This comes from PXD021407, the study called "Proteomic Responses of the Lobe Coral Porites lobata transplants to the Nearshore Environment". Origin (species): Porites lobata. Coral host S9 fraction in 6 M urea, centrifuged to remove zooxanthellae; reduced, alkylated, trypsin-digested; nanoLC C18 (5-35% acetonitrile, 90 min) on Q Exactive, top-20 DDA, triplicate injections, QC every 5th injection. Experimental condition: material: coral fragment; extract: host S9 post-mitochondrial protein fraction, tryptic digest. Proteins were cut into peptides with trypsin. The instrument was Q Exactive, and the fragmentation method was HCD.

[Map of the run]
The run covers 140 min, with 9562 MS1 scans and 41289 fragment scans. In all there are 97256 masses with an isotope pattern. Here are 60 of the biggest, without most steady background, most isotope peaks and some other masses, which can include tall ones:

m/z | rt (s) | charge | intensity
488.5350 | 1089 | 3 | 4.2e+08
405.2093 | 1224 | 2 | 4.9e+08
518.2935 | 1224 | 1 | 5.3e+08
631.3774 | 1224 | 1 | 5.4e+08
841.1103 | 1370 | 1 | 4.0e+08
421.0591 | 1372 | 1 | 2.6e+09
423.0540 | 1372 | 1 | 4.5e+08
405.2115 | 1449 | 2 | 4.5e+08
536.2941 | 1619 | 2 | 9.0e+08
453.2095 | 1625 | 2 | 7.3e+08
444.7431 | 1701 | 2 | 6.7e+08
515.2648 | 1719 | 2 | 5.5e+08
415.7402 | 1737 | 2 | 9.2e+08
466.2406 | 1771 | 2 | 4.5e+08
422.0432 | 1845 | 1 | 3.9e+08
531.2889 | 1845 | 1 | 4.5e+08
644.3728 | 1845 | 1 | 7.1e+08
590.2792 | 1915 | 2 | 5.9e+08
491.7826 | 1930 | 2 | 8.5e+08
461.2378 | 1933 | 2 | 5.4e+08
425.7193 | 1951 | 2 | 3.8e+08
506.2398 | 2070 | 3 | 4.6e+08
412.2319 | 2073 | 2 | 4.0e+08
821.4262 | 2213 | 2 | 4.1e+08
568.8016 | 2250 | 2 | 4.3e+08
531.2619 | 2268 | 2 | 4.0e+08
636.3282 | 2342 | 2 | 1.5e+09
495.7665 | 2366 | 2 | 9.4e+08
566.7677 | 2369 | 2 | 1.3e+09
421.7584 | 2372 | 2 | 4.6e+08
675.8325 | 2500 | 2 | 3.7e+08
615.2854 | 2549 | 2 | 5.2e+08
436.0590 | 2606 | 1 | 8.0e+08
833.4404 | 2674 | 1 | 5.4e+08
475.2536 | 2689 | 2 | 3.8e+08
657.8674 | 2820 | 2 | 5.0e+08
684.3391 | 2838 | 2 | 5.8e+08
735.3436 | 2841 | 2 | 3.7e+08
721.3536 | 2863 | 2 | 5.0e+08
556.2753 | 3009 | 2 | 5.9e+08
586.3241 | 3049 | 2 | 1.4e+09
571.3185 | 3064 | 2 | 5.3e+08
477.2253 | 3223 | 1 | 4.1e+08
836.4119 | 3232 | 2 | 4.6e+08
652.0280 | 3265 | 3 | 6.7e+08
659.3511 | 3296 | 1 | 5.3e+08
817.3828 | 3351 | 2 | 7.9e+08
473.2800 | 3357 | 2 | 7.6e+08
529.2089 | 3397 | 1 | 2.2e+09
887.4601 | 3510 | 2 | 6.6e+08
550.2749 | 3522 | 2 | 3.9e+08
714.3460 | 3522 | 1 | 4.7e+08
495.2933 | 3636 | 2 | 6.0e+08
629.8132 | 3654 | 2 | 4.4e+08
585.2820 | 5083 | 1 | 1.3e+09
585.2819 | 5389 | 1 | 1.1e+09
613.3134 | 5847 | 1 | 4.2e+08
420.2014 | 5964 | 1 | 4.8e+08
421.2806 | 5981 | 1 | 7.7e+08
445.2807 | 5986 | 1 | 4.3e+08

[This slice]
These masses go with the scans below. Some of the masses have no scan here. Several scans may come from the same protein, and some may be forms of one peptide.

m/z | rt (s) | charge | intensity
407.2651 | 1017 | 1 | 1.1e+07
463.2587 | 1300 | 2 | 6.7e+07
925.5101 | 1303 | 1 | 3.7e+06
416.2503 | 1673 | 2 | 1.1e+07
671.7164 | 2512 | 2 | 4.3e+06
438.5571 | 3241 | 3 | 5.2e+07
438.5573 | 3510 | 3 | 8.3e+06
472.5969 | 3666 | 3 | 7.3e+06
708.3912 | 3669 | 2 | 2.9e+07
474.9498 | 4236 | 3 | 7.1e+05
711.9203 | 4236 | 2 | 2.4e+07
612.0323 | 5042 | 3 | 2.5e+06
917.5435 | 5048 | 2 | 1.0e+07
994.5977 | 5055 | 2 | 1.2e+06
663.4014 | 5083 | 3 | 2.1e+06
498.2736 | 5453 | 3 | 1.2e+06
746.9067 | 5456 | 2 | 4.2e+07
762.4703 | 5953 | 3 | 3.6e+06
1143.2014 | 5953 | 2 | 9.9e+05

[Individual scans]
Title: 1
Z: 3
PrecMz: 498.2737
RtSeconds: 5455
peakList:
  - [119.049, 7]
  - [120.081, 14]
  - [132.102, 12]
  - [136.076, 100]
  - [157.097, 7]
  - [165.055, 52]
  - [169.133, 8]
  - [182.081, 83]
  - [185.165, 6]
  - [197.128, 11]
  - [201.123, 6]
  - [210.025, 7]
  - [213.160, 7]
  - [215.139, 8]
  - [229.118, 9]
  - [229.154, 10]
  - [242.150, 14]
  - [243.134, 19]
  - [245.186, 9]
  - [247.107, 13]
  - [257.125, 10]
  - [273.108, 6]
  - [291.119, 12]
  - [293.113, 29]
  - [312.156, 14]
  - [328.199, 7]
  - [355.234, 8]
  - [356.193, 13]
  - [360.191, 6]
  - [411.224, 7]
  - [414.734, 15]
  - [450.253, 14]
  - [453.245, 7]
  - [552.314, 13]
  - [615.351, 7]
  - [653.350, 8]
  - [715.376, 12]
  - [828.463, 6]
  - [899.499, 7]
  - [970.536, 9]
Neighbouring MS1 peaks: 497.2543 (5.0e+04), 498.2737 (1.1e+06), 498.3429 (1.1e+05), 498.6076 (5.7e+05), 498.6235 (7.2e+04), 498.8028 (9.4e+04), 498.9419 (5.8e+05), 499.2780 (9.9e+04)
Fragment ions: y1 +Y = 182.081; b2 +VG = 157.097; b5 +AGA = 356.193; b6 +P = 453.245; b7 +V = 552.314; b8 +Y = 715.376; b9 +L = 828.463; b10 +A = 899.499; b11 +A = 970.536; y2-H2O = 293.113; a5 = 328.199; internal PV-CO = 169.133; internal VL-CO = 185.165; internal PV = 197.128; internal VL = 213.160; internal LE-CO = 215.139; internal AAV = 242.150; internal LE = 243.134; internal GAGA = 257.125; internal LAAV = 355.234; internal PVY = 360.191; internal PVYLAA = 615.351; imm Y = 136.076
Peptide: VGAGAPVYLAAVLEY (high)

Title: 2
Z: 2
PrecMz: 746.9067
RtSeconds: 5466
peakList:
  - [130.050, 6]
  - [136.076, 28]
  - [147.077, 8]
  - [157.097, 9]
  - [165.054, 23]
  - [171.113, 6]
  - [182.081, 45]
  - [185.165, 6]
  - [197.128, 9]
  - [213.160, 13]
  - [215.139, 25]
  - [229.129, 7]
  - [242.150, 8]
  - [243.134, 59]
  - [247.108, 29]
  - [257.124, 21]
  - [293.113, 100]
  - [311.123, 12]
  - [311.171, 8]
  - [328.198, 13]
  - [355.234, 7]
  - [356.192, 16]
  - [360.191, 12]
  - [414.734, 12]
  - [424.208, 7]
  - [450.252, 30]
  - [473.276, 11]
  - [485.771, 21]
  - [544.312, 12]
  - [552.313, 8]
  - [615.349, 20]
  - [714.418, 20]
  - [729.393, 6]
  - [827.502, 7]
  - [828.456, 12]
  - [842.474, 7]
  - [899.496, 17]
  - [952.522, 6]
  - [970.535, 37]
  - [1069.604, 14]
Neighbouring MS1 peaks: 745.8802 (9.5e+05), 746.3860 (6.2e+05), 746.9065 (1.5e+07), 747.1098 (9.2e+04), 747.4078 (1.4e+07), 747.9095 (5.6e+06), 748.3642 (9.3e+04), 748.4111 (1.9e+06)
Same neutral mass as scan 1, at another charge and at about the same time. Recurring here: scan 1's b2, b5, b7, b9, b10, b11 and y1.
Fragment ions: y1 +Y = 182.081; y2 +E = 311.123; y3 +L = 424.208; b2 +VG = 157.097; b5 +AGA = 356.192; b7 +PV = 552.313; b9 +YL = 828.456; b10 +A = 899.496; b11 +A = 970.535; b12 +V = 1069.604; y2-H2O = 293.113; b11-H2O = 952.522; a5 = 328.198; internal AV = 171.113; internal VL-CO = 185.165; internal PV = 197.128; internal VL = 213.160; internal LE-CO = 215.139; internal AAV = 242.150; internal LE = 243.134; internal GAGA = 257.124; internal LAAV = 355.234; internal PVY = 360.191; internal PVYL = 473.276; internal PVYLA = 544.312; internal PVYLAA = 615.349; imm Y = 136.076
Peptide: VGAGAPVYLAAVLEY (high)

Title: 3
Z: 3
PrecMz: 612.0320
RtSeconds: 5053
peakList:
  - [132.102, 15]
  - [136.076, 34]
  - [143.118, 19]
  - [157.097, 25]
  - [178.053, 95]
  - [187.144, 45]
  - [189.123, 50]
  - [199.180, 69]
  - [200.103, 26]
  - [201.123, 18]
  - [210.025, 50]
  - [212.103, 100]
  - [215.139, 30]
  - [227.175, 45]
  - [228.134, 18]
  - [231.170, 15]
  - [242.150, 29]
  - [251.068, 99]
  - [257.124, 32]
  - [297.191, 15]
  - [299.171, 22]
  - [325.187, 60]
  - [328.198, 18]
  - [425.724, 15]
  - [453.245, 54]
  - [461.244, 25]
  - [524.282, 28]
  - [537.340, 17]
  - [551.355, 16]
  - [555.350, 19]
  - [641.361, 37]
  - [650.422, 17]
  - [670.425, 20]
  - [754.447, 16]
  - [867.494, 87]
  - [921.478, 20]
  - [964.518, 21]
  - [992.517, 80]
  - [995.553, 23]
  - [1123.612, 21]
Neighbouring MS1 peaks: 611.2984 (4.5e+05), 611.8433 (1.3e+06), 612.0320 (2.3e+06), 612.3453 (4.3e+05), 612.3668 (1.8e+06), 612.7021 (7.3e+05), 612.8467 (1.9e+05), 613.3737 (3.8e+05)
Fragment ions: y2 +AV = 189.123; y6 = 641.361; y7 +L = 754.447; b2 +LL = 227.175; b6 = 555.350; y3-H2O = 299.171; b6-H2O = 537.340; b7-H2O = 650.422; a2 = 199.180
Peptide: LLAGVTIAQGGVLPNIQAV (fairly high)

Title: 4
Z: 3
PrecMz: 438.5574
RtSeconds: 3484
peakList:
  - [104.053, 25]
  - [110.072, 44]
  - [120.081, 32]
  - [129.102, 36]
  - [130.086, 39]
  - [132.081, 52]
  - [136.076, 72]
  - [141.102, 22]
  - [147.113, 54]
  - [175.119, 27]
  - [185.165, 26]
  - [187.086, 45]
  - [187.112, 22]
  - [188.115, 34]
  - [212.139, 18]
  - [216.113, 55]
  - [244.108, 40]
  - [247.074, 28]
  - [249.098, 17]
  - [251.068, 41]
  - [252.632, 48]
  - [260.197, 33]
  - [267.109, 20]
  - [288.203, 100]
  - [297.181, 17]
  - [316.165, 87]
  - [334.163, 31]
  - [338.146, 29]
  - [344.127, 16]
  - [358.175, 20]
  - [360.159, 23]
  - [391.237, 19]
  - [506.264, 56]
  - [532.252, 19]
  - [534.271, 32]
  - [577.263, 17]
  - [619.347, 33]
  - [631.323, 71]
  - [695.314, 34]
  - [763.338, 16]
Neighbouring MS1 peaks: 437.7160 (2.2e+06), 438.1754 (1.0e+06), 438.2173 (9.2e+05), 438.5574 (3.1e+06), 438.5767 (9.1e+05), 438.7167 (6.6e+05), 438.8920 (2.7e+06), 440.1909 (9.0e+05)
Fragment ions: y1 +K = 147.113; y2 +I = 260.197; y3 +M = 391.237; y4 +D = 506.264; y5 +I = 619.347; b3 +AEH = 338.146; b5 +PP = 532.252; b6 +Y = 695.314; y1-H2O = 129.102; y1-NH3 = 130.086; internal PPY = 358.175; internal IDM = 360.159; imm M = 104.053; imm H = 110.072; imm Y = 136.076
Peptide: AEHPPYIDMIK (low) / AEHPPYLDMIK (low)
I/L variants: identical fragment masses.

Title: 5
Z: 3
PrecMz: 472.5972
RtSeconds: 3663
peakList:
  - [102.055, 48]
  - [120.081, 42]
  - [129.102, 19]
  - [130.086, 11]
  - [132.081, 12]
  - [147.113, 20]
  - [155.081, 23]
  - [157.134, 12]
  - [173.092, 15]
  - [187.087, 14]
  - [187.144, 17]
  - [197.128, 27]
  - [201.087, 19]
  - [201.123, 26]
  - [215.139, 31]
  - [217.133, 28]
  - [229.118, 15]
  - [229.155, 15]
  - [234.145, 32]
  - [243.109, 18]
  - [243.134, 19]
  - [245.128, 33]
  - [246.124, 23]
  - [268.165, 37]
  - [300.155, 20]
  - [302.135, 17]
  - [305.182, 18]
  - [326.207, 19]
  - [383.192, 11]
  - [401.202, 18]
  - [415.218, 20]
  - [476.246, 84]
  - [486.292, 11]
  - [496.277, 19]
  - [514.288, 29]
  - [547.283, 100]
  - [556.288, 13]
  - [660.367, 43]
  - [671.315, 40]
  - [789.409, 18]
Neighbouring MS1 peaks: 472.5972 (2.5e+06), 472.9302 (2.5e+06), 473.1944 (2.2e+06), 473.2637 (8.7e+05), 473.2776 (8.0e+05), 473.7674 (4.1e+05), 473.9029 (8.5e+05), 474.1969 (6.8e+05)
Fragment ions: y1 +K = 147.113; y2 +S = 234.145; y3 +A = 305.182; y5 +GN = 476.246; y6 +A = 547.283; y7 +L = 660.367; y8 +E = 789.409; b2 +LT = 215.139; b4 +AE = 415.218; b5 +V = 514.288; y1-H2O = 129.102; y1-NH3 = 130.086; b2-H2O = 197.128; b3-H2O = 268.165; b5-H2O = 496.277; a2 = 187.144; a5 = 486.292; internal TA-H2O = 155.081; internal TA = 173.092; internal AE = 201.087; internal EV-CO = 201.123; internal EV = 229.118; internal AGN = 243.109; internal LE = 243.134; internal AEV = 300.155; internal TAE = 302.135; internal TAEV = 401.202; imm E = 102.055
Peptide: LTAEVLELAGNASK (high)

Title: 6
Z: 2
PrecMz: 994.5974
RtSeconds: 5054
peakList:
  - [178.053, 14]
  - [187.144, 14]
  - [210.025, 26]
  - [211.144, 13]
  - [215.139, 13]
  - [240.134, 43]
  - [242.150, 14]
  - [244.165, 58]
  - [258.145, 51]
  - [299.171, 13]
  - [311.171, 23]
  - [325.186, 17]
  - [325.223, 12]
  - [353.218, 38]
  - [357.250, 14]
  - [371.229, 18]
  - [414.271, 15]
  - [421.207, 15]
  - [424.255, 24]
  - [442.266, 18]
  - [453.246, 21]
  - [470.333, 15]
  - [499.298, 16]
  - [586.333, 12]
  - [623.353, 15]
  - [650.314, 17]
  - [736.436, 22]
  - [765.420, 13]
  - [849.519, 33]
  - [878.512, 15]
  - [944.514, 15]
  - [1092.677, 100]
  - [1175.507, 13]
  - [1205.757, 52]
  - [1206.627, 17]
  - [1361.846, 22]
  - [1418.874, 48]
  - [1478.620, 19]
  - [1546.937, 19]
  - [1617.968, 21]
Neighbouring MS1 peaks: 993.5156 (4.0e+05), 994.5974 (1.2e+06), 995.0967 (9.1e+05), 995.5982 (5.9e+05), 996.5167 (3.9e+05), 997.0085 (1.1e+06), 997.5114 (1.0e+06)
Fragment ions: y2 +PK = 244.165; y3 +L = 357.250; y4 +L = 470.333; y10 = 1092.677; y11 +L = 1205.757; y13 +GV = 1361.846; y14 +G = 1418.874; y15 +Q = 1546.937; y16 +A = 1617.968; b3 +GVT = 258.145; b4 +I = 371.229; b5 +A = 442.266; b3-H2O = 240.134; b4-H2O = 353.218; b5-H2O = 424.255; b9-H2O = 765.420; b10-H2O = 878.512; a5 = 414.271; internal TI-CO = 187.144; internal LP = 211.144; internal TI = 215.139; internal IQ = 242.150; internal QAV = 299.171; internal LPN = 325.186; internal PNIQ = 453.246; internal PNIQAV = 623.353
Peptide: GVTIAQGGVLPNIQAVLLPK (high)

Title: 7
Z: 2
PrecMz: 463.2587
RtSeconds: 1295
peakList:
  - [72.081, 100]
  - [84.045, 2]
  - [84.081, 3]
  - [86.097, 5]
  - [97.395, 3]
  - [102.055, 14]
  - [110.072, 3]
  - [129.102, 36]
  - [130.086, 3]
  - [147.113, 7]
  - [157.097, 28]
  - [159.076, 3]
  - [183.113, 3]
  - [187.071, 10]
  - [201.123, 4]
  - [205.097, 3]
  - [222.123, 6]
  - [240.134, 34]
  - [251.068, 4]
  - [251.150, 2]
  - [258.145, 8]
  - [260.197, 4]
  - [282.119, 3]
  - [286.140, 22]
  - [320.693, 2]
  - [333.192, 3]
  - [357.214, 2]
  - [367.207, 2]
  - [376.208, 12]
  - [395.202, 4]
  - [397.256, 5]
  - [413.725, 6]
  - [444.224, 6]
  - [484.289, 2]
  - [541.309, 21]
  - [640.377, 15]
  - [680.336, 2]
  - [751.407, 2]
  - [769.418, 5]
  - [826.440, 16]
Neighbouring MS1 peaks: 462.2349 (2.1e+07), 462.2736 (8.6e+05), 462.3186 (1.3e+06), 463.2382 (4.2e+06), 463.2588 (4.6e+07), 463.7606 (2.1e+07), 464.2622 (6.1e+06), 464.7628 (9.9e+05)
Fragment ions: y1 +K = 147.113; y2 +L = 260.197; y3 +H = 397.256; y4 +S = 484.289; y5 +G = 541.309; y6 +V = 640.377; y6^2 = 320.693; y7 +E = 769.418; y8 +G = 826.440; y8^2 = 413.725; b2 +VG = 157.097; b3 +E = 286.140; y1-NH3 = 130.086; y7-H2O = 751.407; y7-H2O^2 = 376.208; a2 = 129.102; a3 = 258.145; internal GE-CO = 159.076; internal GE = 187.071; internal HL = 251.150; internal GSH = 282.119; internal GSHL = 395.202; imm V = 72.081; imm E-H2O = 84.045; imm K-NH3 = 84.081; imm L/I = 86.097; imm E = 102.055; imm H = 110.072
Peptide: VGEVGSHLK (high)

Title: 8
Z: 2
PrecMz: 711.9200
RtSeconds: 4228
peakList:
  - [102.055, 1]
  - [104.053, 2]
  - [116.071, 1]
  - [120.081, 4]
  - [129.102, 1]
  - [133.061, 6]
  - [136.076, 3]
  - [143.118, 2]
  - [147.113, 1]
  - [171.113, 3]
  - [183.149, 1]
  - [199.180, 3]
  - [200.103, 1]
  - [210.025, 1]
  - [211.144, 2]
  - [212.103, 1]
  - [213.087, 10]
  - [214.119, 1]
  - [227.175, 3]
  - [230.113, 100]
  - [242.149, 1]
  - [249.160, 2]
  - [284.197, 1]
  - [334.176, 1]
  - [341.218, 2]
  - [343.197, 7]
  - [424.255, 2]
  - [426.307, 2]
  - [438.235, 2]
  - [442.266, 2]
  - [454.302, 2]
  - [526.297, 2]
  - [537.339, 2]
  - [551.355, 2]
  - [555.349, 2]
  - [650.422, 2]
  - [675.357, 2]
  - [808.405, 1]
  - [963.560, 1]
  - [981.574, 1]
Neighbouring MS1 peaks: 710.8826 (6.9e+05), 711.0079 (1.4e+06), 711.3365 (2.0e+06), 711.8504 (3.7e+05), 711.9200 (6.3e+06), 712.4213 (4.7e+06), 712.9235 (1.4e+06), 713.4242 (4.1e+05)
Against scan 3, the neutral mass is about 411.25 Da lighter. Recurring here: that scan's b2 and b6. Moved by the same mass: scan 3's y6 to 230.113 (y2 here), y7 to 343.197 (y3 here).
Fragment ions: y1 +N = 133.061; y2 +P = 230.113; y3 +L = 343.197; y4 +V = 442.266; b2 +LL = 227.175; b5 +AGV = 454.302; b6 +T = 555.349; b11 = 981.574; y2-H2O = 212.103; y2-NH3 = 213.087; y4-H2O = 424.255; b6-H2O = 537.339; b7-H2O = 650.422; b11-H2O = 963.560; a2 = 199.180; a5 = 426.307; internal LP-CO = 183.149; internal AQ = 200.103; internal LP = 211.144; internal GGV = 214.119; internal LAG = 242.149; internal LAGV = 341.218
Peptide: LLAGVTIAQGGVLPN (high)

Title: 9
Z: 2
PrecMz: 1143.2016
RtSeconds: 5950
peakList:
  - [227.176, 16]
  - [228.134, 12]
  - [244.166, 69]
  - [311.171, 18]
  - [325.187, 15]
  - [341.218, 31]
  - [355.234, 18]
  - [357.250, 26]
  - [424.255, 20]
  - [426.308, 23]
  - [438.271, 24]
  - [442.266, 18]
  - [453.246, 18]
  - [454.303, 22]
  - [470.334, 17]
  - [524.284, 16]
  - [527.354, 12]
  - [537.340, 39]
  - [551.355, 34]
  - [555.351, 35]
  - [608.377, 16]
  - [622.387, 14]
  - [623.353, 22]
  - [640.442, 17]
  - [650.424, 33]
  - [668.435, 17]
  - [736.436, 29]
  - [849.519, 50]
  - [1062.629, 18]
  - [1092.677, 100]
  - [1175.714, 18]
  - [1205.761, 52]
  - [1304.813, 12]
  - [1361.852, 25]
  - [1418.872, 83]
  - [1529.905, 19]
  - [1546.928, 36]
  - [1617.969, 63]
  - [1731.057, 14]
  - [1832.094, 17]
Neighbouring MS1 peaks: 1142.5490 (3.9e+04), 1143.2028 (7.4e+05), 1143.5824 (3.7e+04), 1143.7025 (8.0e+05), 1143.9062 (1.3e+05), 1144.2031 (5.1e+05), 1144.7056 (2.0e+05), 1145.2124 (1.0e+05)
Against scan 6, this peptide measures about 297.21 Da heavier. The peaks in common include that scan's y3, y4, y10, y11, y13, y14, y15 and y16. Moved by the same mass: scan 6's b3 to 555.351 (b6 here), b4 to 668.435 (b7 here).
Fragment ions: y2 +PK = 244.166; y3 +L = 357.250; y4 +L = 470.334; y6 +AV = 640.442; y10 = 1092.677; y11 +L = 1205.761; y13 +GV = 1361.852; y14 +G = 1418.872; y15 +Q = 1546.928; y16 +A = 1617.969; y17 +I = 1731.057; y18 +T = 1832.094; b2 +LL = 227.176; b4 +AG = 355.234; b5 +V = 454.303; b6 +T = 555.351; b7 +I = 668.435; y15-NH3 = 1529.905; b6-H2O = 537.340; b7-H2O = 650.424; b9-H2O = 849.519; b12-H2O = 1062.629; b13-H2O = 1175.714; a5 = 426.308; a6 = 527.354; internal NI = 228.134; internal LPN = 325.187; internal LAGV = 341.218; internal VLPN = 424.255; internal LPNI = 438.271; internal PNIQ = 453.246; internal PNIQA = 524.284; internal PNIQAV = 623.353
Peptide: LLAGVTIAQGGVLPNIQAVLLPK (high)

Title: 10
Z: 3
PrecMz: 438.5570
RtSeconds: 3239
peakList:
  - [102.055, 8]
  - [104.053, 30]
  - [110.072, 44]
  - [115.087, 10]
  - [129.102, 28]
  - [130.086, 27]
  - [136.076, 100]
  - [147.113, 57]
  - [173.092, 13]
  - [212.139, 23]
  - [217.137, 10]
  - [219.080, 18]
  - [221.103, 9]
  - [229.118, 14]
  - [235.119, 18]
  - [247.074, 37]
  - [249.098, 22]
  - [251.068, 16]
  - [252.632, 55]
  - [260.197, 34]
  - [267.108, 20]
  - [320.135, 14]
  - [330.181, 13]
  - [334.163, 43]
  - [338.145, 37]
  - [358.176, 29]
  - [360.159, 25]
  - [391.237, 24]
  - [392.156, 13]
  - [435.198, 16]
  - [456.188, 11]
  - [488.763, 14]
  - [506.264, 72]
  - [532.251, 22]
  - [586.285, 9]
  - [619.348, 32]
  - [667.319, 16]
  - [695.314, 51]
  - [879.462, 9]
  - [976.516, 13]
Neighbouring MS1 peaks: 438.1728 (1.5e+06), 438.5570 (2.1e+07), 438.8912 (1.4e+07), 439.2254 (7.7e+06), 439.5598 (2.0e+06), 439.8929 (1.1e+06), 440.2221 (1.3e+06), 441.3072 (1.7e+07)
Fragment ions: y1 +K = 147.113; y2 +I = 260.197; y3 +M = 391.237; y4 +D = 506.264; y5 +I = 619.348; y7 +PY = 879.462; y8 +P = 976.516; y8^2 = 488.763; b3 +AEH = 338.145; b4 +P = 435.198; b5 +P = 532.251; b6 +Y = 695.314; y1-H2O = 129.102; y1-NH3 = 130.086; b3-H2O = 320.135; a2 = 173.092; a6 = 667.319; internal DM-CO = 219.080; internal ID = 229.118; internal HP = 235.119; internal DM = 247.074; internal EH-H2O = 249.098; internal EH = 267.108; internal PPY = 358.176; internal IDM = 360.159; internal PPYID = 586.285; imm E = 102.055; imm M = 104.053; imm H = 110.072; imm Y = 136.076
Peptide: AEHPPYIDMIK (low) / AEHPPYLDMIK (low)
I/L variants: identical fragment masses.

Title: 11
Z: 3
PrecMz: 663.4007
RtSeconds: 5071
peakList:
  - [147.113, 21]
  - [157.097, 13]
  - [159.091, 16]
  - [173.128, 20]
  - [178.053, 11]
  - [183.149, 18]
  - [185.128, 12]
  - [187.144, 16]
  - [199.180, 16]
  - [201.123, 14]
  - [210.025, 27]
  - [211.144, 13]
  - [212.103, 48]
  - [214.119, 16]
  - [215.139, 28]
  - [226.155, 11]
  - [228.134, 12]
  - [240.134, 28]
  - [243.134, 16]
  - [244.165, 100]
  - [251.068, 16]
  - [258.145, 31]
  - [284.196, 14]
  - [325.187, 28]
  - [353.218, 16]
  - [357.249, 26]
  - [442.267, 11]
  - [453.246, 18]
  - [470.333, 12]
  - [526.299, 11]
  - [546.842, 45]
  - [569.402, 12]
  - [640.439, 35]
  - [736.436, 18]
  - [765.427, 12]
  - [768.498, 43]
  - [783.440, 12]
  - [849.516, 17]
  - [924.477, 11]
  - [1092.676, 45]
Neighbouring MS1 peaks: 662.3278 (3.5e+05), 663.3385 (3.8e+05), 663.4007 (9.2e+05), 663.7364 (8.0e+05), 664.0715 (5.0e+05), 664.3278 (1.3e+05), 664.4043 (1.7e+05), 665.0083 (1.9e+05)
The same neutral mass as scan 6, in a different charge state and at about the same time. Recurring here: that scan's b3, b5, y2, y3, y4 and y10.
Fragment ions: y1 +K = 147.113; y2 +P = 244.165; y3 +L = 357.249; y4 +L = 470.333; y5 +V = 569.402; y6 +A = 640.439; y7 +Q = 768.498; y10 +PNI = 1092.676; y10^2 = 546.842; b2 +GV = 157.097; b3 +T = 258.145; b5 +IA = 442.267; b9 = 783.440; y2-H2O = 226.155; b3-H2O = 240.134; b4-H2O = 353.218; b9-H2O = 765.427; internal VT-CO = 173.128; internal LP-CO = 183.149; internal IA = 185.128; internal TI-CO = 187.144; internal VT = 201.123; internal LP = 211.144; internal PN = 212.103; internal GGV = 214.119; internal TI = 215.139; internal NI = 228.134; internal AVL = 284.196; internal LPN = 325.187; internal PNIQ = 453.246
Peptide: GVTIAQGGVLPNIQAVLLPK (high)

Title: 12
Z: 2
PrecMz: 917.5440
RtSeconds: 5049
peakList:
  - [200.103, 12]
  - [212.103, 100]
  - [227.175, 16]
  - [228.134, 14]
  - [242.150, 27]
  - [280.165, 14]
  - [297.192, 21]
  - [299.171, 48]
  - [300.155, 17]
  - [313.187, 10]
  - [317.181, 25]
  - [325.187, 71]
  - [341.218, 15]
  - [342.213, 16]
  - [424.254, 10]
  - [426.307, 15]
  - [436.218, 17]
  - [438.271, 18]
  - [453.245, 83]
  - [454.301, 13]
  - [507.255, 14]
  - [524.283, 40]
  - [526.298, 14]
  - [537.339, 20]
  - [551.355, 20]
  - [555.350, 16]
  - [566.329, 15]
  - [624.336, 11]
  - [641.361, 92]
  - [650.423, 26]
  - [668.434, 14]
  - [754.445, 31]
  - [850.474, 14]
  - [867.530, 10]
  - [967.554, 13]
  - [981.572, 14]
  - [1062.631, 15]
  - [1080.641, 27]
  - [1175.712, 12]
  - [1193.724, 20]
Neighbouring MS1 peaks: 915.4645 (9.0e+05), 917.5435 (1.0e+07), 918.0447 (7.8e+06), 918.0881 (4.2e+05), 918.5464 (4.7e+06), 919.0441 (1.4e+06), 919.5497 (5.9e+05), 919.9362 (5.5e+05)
The same neutral mass as scan 3, at another charge and at about the same time. Recurring here: scan 3's b2, b6, y6 and y7.
Fragment ions: y3 +QAV = 317.181; y6 +PNI = 641.361; y7 +L = 754.445; y10 +GGV = 967.554; b2 +LL = 227.175; b5 +AGV = 454.301; b6 +T = 555.350; b7 +I = 668.434; b9 +AQ = 867.530; b11 +GG = 981.572; b12 +V = 1080.641; b13 +L = 1193.724; y3-H2O = 299.171; y3-NH3 = 300.155; y6-NH3 = 624.336; b6-H2O = 537.339; b7-H2O = 650.423; b12-H2O = 1062.631; b13-H2O = 1175.712; a5 = 426.307; internal AGV = 228.134; internal LAG = 242.150; internal IAQ = 313.187; internal LPN = 325.187; internal LAGV = 341.218; internal VLPN = 424.254; internal LPNI = 438.271; internal PNIQ = 453.245; internal PNIQA = 524.283
Peptide: LLAGVTIAQGGVLPNIQAV (high)

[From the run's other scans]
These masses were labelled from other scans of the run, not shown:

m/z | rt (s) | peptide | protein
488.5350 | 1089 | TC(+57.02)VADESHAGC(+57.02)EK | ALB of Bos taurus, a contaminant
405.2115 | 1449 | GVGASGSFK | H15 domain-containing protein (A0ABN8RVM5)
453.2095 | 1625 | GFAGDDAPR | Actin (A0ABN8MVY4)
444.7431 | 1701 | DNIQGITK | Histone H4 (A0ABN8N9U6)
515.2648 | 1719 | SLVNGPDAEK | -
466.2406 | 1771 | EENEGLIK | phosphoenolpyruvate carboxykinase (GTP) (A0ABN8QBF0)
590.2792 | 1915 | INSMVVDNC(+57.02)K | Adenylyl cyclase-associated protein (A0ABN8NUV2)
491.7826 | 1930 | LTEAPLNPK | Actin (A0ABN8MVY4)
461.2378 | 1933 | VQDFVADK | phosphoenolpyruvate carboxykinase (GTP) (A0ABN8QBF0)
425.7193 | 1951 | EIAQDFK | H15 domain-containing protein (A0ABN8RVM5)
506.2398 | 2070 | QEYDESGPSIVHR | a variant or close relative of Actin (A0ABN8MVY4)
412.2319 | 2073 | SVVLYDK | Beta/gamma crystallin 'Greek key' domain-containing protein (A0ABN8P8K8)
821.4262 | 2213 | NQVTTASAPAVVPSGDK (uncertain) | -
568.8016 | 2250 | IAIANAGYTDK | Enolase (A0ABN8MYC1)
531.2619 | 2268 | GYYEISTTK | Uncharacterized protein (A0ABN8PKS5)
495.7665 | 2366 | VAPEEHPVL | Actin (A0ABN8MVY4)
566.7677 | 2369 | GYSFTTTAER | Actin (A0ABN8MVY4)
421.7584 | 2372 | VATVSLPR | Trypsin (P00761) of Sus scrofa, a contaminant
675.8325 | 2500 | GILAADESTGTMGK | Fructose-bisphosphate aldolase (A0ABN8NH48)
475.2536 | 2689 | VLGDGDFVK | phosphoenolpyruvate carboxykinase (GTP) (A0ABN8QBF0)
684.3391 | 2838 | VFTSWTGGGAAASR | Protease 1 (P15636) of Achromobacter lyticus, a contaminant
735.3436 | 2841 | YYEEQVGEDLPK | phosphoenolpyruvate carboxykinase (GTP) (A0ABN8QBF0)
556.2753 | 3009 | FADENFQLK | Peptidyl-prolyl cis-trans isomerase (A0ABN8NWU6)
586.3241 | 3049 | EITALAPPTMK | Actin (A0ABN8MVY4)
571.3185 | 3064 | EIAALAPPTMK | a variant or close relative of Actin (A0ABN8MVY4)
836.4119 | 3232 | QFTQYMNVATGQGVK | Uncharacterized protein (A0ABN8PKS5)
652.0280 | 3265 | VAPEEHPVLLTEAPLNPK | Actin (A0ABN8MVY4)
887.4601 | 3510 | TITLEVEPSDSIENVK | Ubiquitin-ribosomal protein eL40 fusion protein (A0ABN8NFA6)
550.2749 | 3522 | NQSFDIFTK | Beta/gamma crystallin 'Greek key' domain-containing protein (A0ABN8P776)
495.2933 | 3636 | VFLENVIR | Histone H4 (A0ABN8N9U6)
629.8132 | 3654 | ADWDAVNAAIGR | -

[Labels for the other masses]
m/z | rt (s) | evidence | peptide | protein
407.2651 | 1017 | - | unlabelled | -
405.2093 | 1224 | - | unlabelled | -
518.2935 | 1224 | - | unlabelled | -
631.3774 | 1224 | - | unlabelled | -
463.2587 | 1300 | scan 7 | VGEVGSHLK | a variant or close relative of H15 domain-containing protein (A0ABN8RVM5)
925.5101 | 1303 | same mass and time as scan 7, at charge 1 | VGEVGSHLK | a variant or close relative of H15 domain-containing protein (A0ABN8RVM5)
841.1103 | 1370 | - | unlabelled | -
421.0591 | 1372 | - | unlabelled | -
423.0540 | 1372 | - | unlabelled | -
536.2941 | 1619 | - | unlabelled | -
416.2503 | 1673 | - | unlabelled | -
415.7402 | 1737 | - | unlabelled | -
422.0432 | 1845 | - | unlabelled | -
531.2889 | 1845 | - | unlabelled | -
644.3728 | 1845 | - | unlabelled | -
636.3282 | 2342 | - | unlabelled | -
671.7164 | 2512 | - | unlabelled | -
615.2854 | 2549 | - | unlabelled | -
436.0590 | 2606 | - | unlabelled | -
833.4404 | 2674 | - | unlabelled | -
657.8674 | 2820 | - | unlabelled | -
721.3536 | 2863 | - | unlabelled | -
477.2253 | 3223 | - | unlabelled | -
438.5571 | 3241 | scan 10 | AEHPPYIDMIK (I or L uncertain) | a variant or close relative of H15 domain-containing protein (A0ABN8RVM5)
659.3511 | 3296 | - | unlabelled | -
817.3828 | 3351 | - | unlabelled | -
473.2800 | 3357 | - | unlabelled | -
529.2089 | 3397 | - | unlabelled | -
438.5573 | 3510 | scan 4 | AEHPPYIDMIK (I or L uncertain) | a variant or close relative of H15 domain-containing protein (A0ABN8RVM5)
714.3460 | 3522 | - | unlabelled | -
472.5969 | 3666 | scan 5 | LTAEVLELAGNASK | a variant or close relative of H15 domain-containing protein (A0ABN8RVM5)
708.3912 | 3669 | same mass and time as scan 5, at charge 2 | LTAEVLELAGNASK | a variant or close relative of H15 domain-containing protein (A0ABN8RVM5)
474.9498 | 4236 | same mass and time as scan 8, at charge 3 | LLAGVTIAQGGVLPN | H15 domain-containing protein (A0ABN8RVM5)
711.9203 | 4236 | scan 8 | LLAGVTIAQGGVLPN | H15 domain-containing protein (A0ABN8RVM5)
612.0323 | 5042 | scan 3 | LLAGVTIAQGGVLPNIQAV | a variant or close relative of H15 domain-containing protein (A0ABN8RVM5)
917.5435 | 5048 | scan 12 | LLAGVTIAQGGVLPNIQAV | a variant or close relative of H15 domain-containing protein (A0ABN8RVM5)
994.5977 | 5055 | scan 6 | GVTIAQGGVLPNIQAVLLPK | a variant or close relative of H15 domain-containing protein (A0ABN8RVM5)
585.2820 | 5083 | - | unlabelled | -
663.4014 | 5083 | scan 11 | GVTIAQGGVLPNIQAVLLPK | a variant or close relative of H15 domain-containing protein (A0ABN8RVM5)
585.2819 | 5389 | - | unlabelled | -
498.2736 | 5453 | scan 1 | VGAGAPVYLAAVLEY | H15 domain-containing protein (A0ABN8RVM5)
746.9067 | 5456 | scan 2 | VGAGAPVYLAAVLEY | H15 domain-containing protein (A0ABN8RVM5)
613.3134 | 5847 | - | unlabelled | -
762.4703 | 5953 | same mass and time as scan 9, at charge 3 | LLAGVTIAQGGVLPNIQAVLLPK | a variant or close relative of H15 domain-containing protein (A0ABN8RVM5)
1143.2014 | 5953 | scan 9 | LLAGVTIAQGGVLPNIQAVLLPK | a variant or close relative of H15 domain-containing protein (A0ABN8RVM5)
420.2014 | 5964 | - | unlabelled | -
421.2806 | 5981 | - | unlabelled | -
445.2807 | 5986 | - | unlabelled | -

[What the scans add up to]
- Scans 1, 2, 3, 4, 5, 6, 7, 8, 9, 10, 11 and 12: 8 peptides of H15 domain-containing protein (PLOB_00026455, A0ABN8RVM5) or of its close relatives.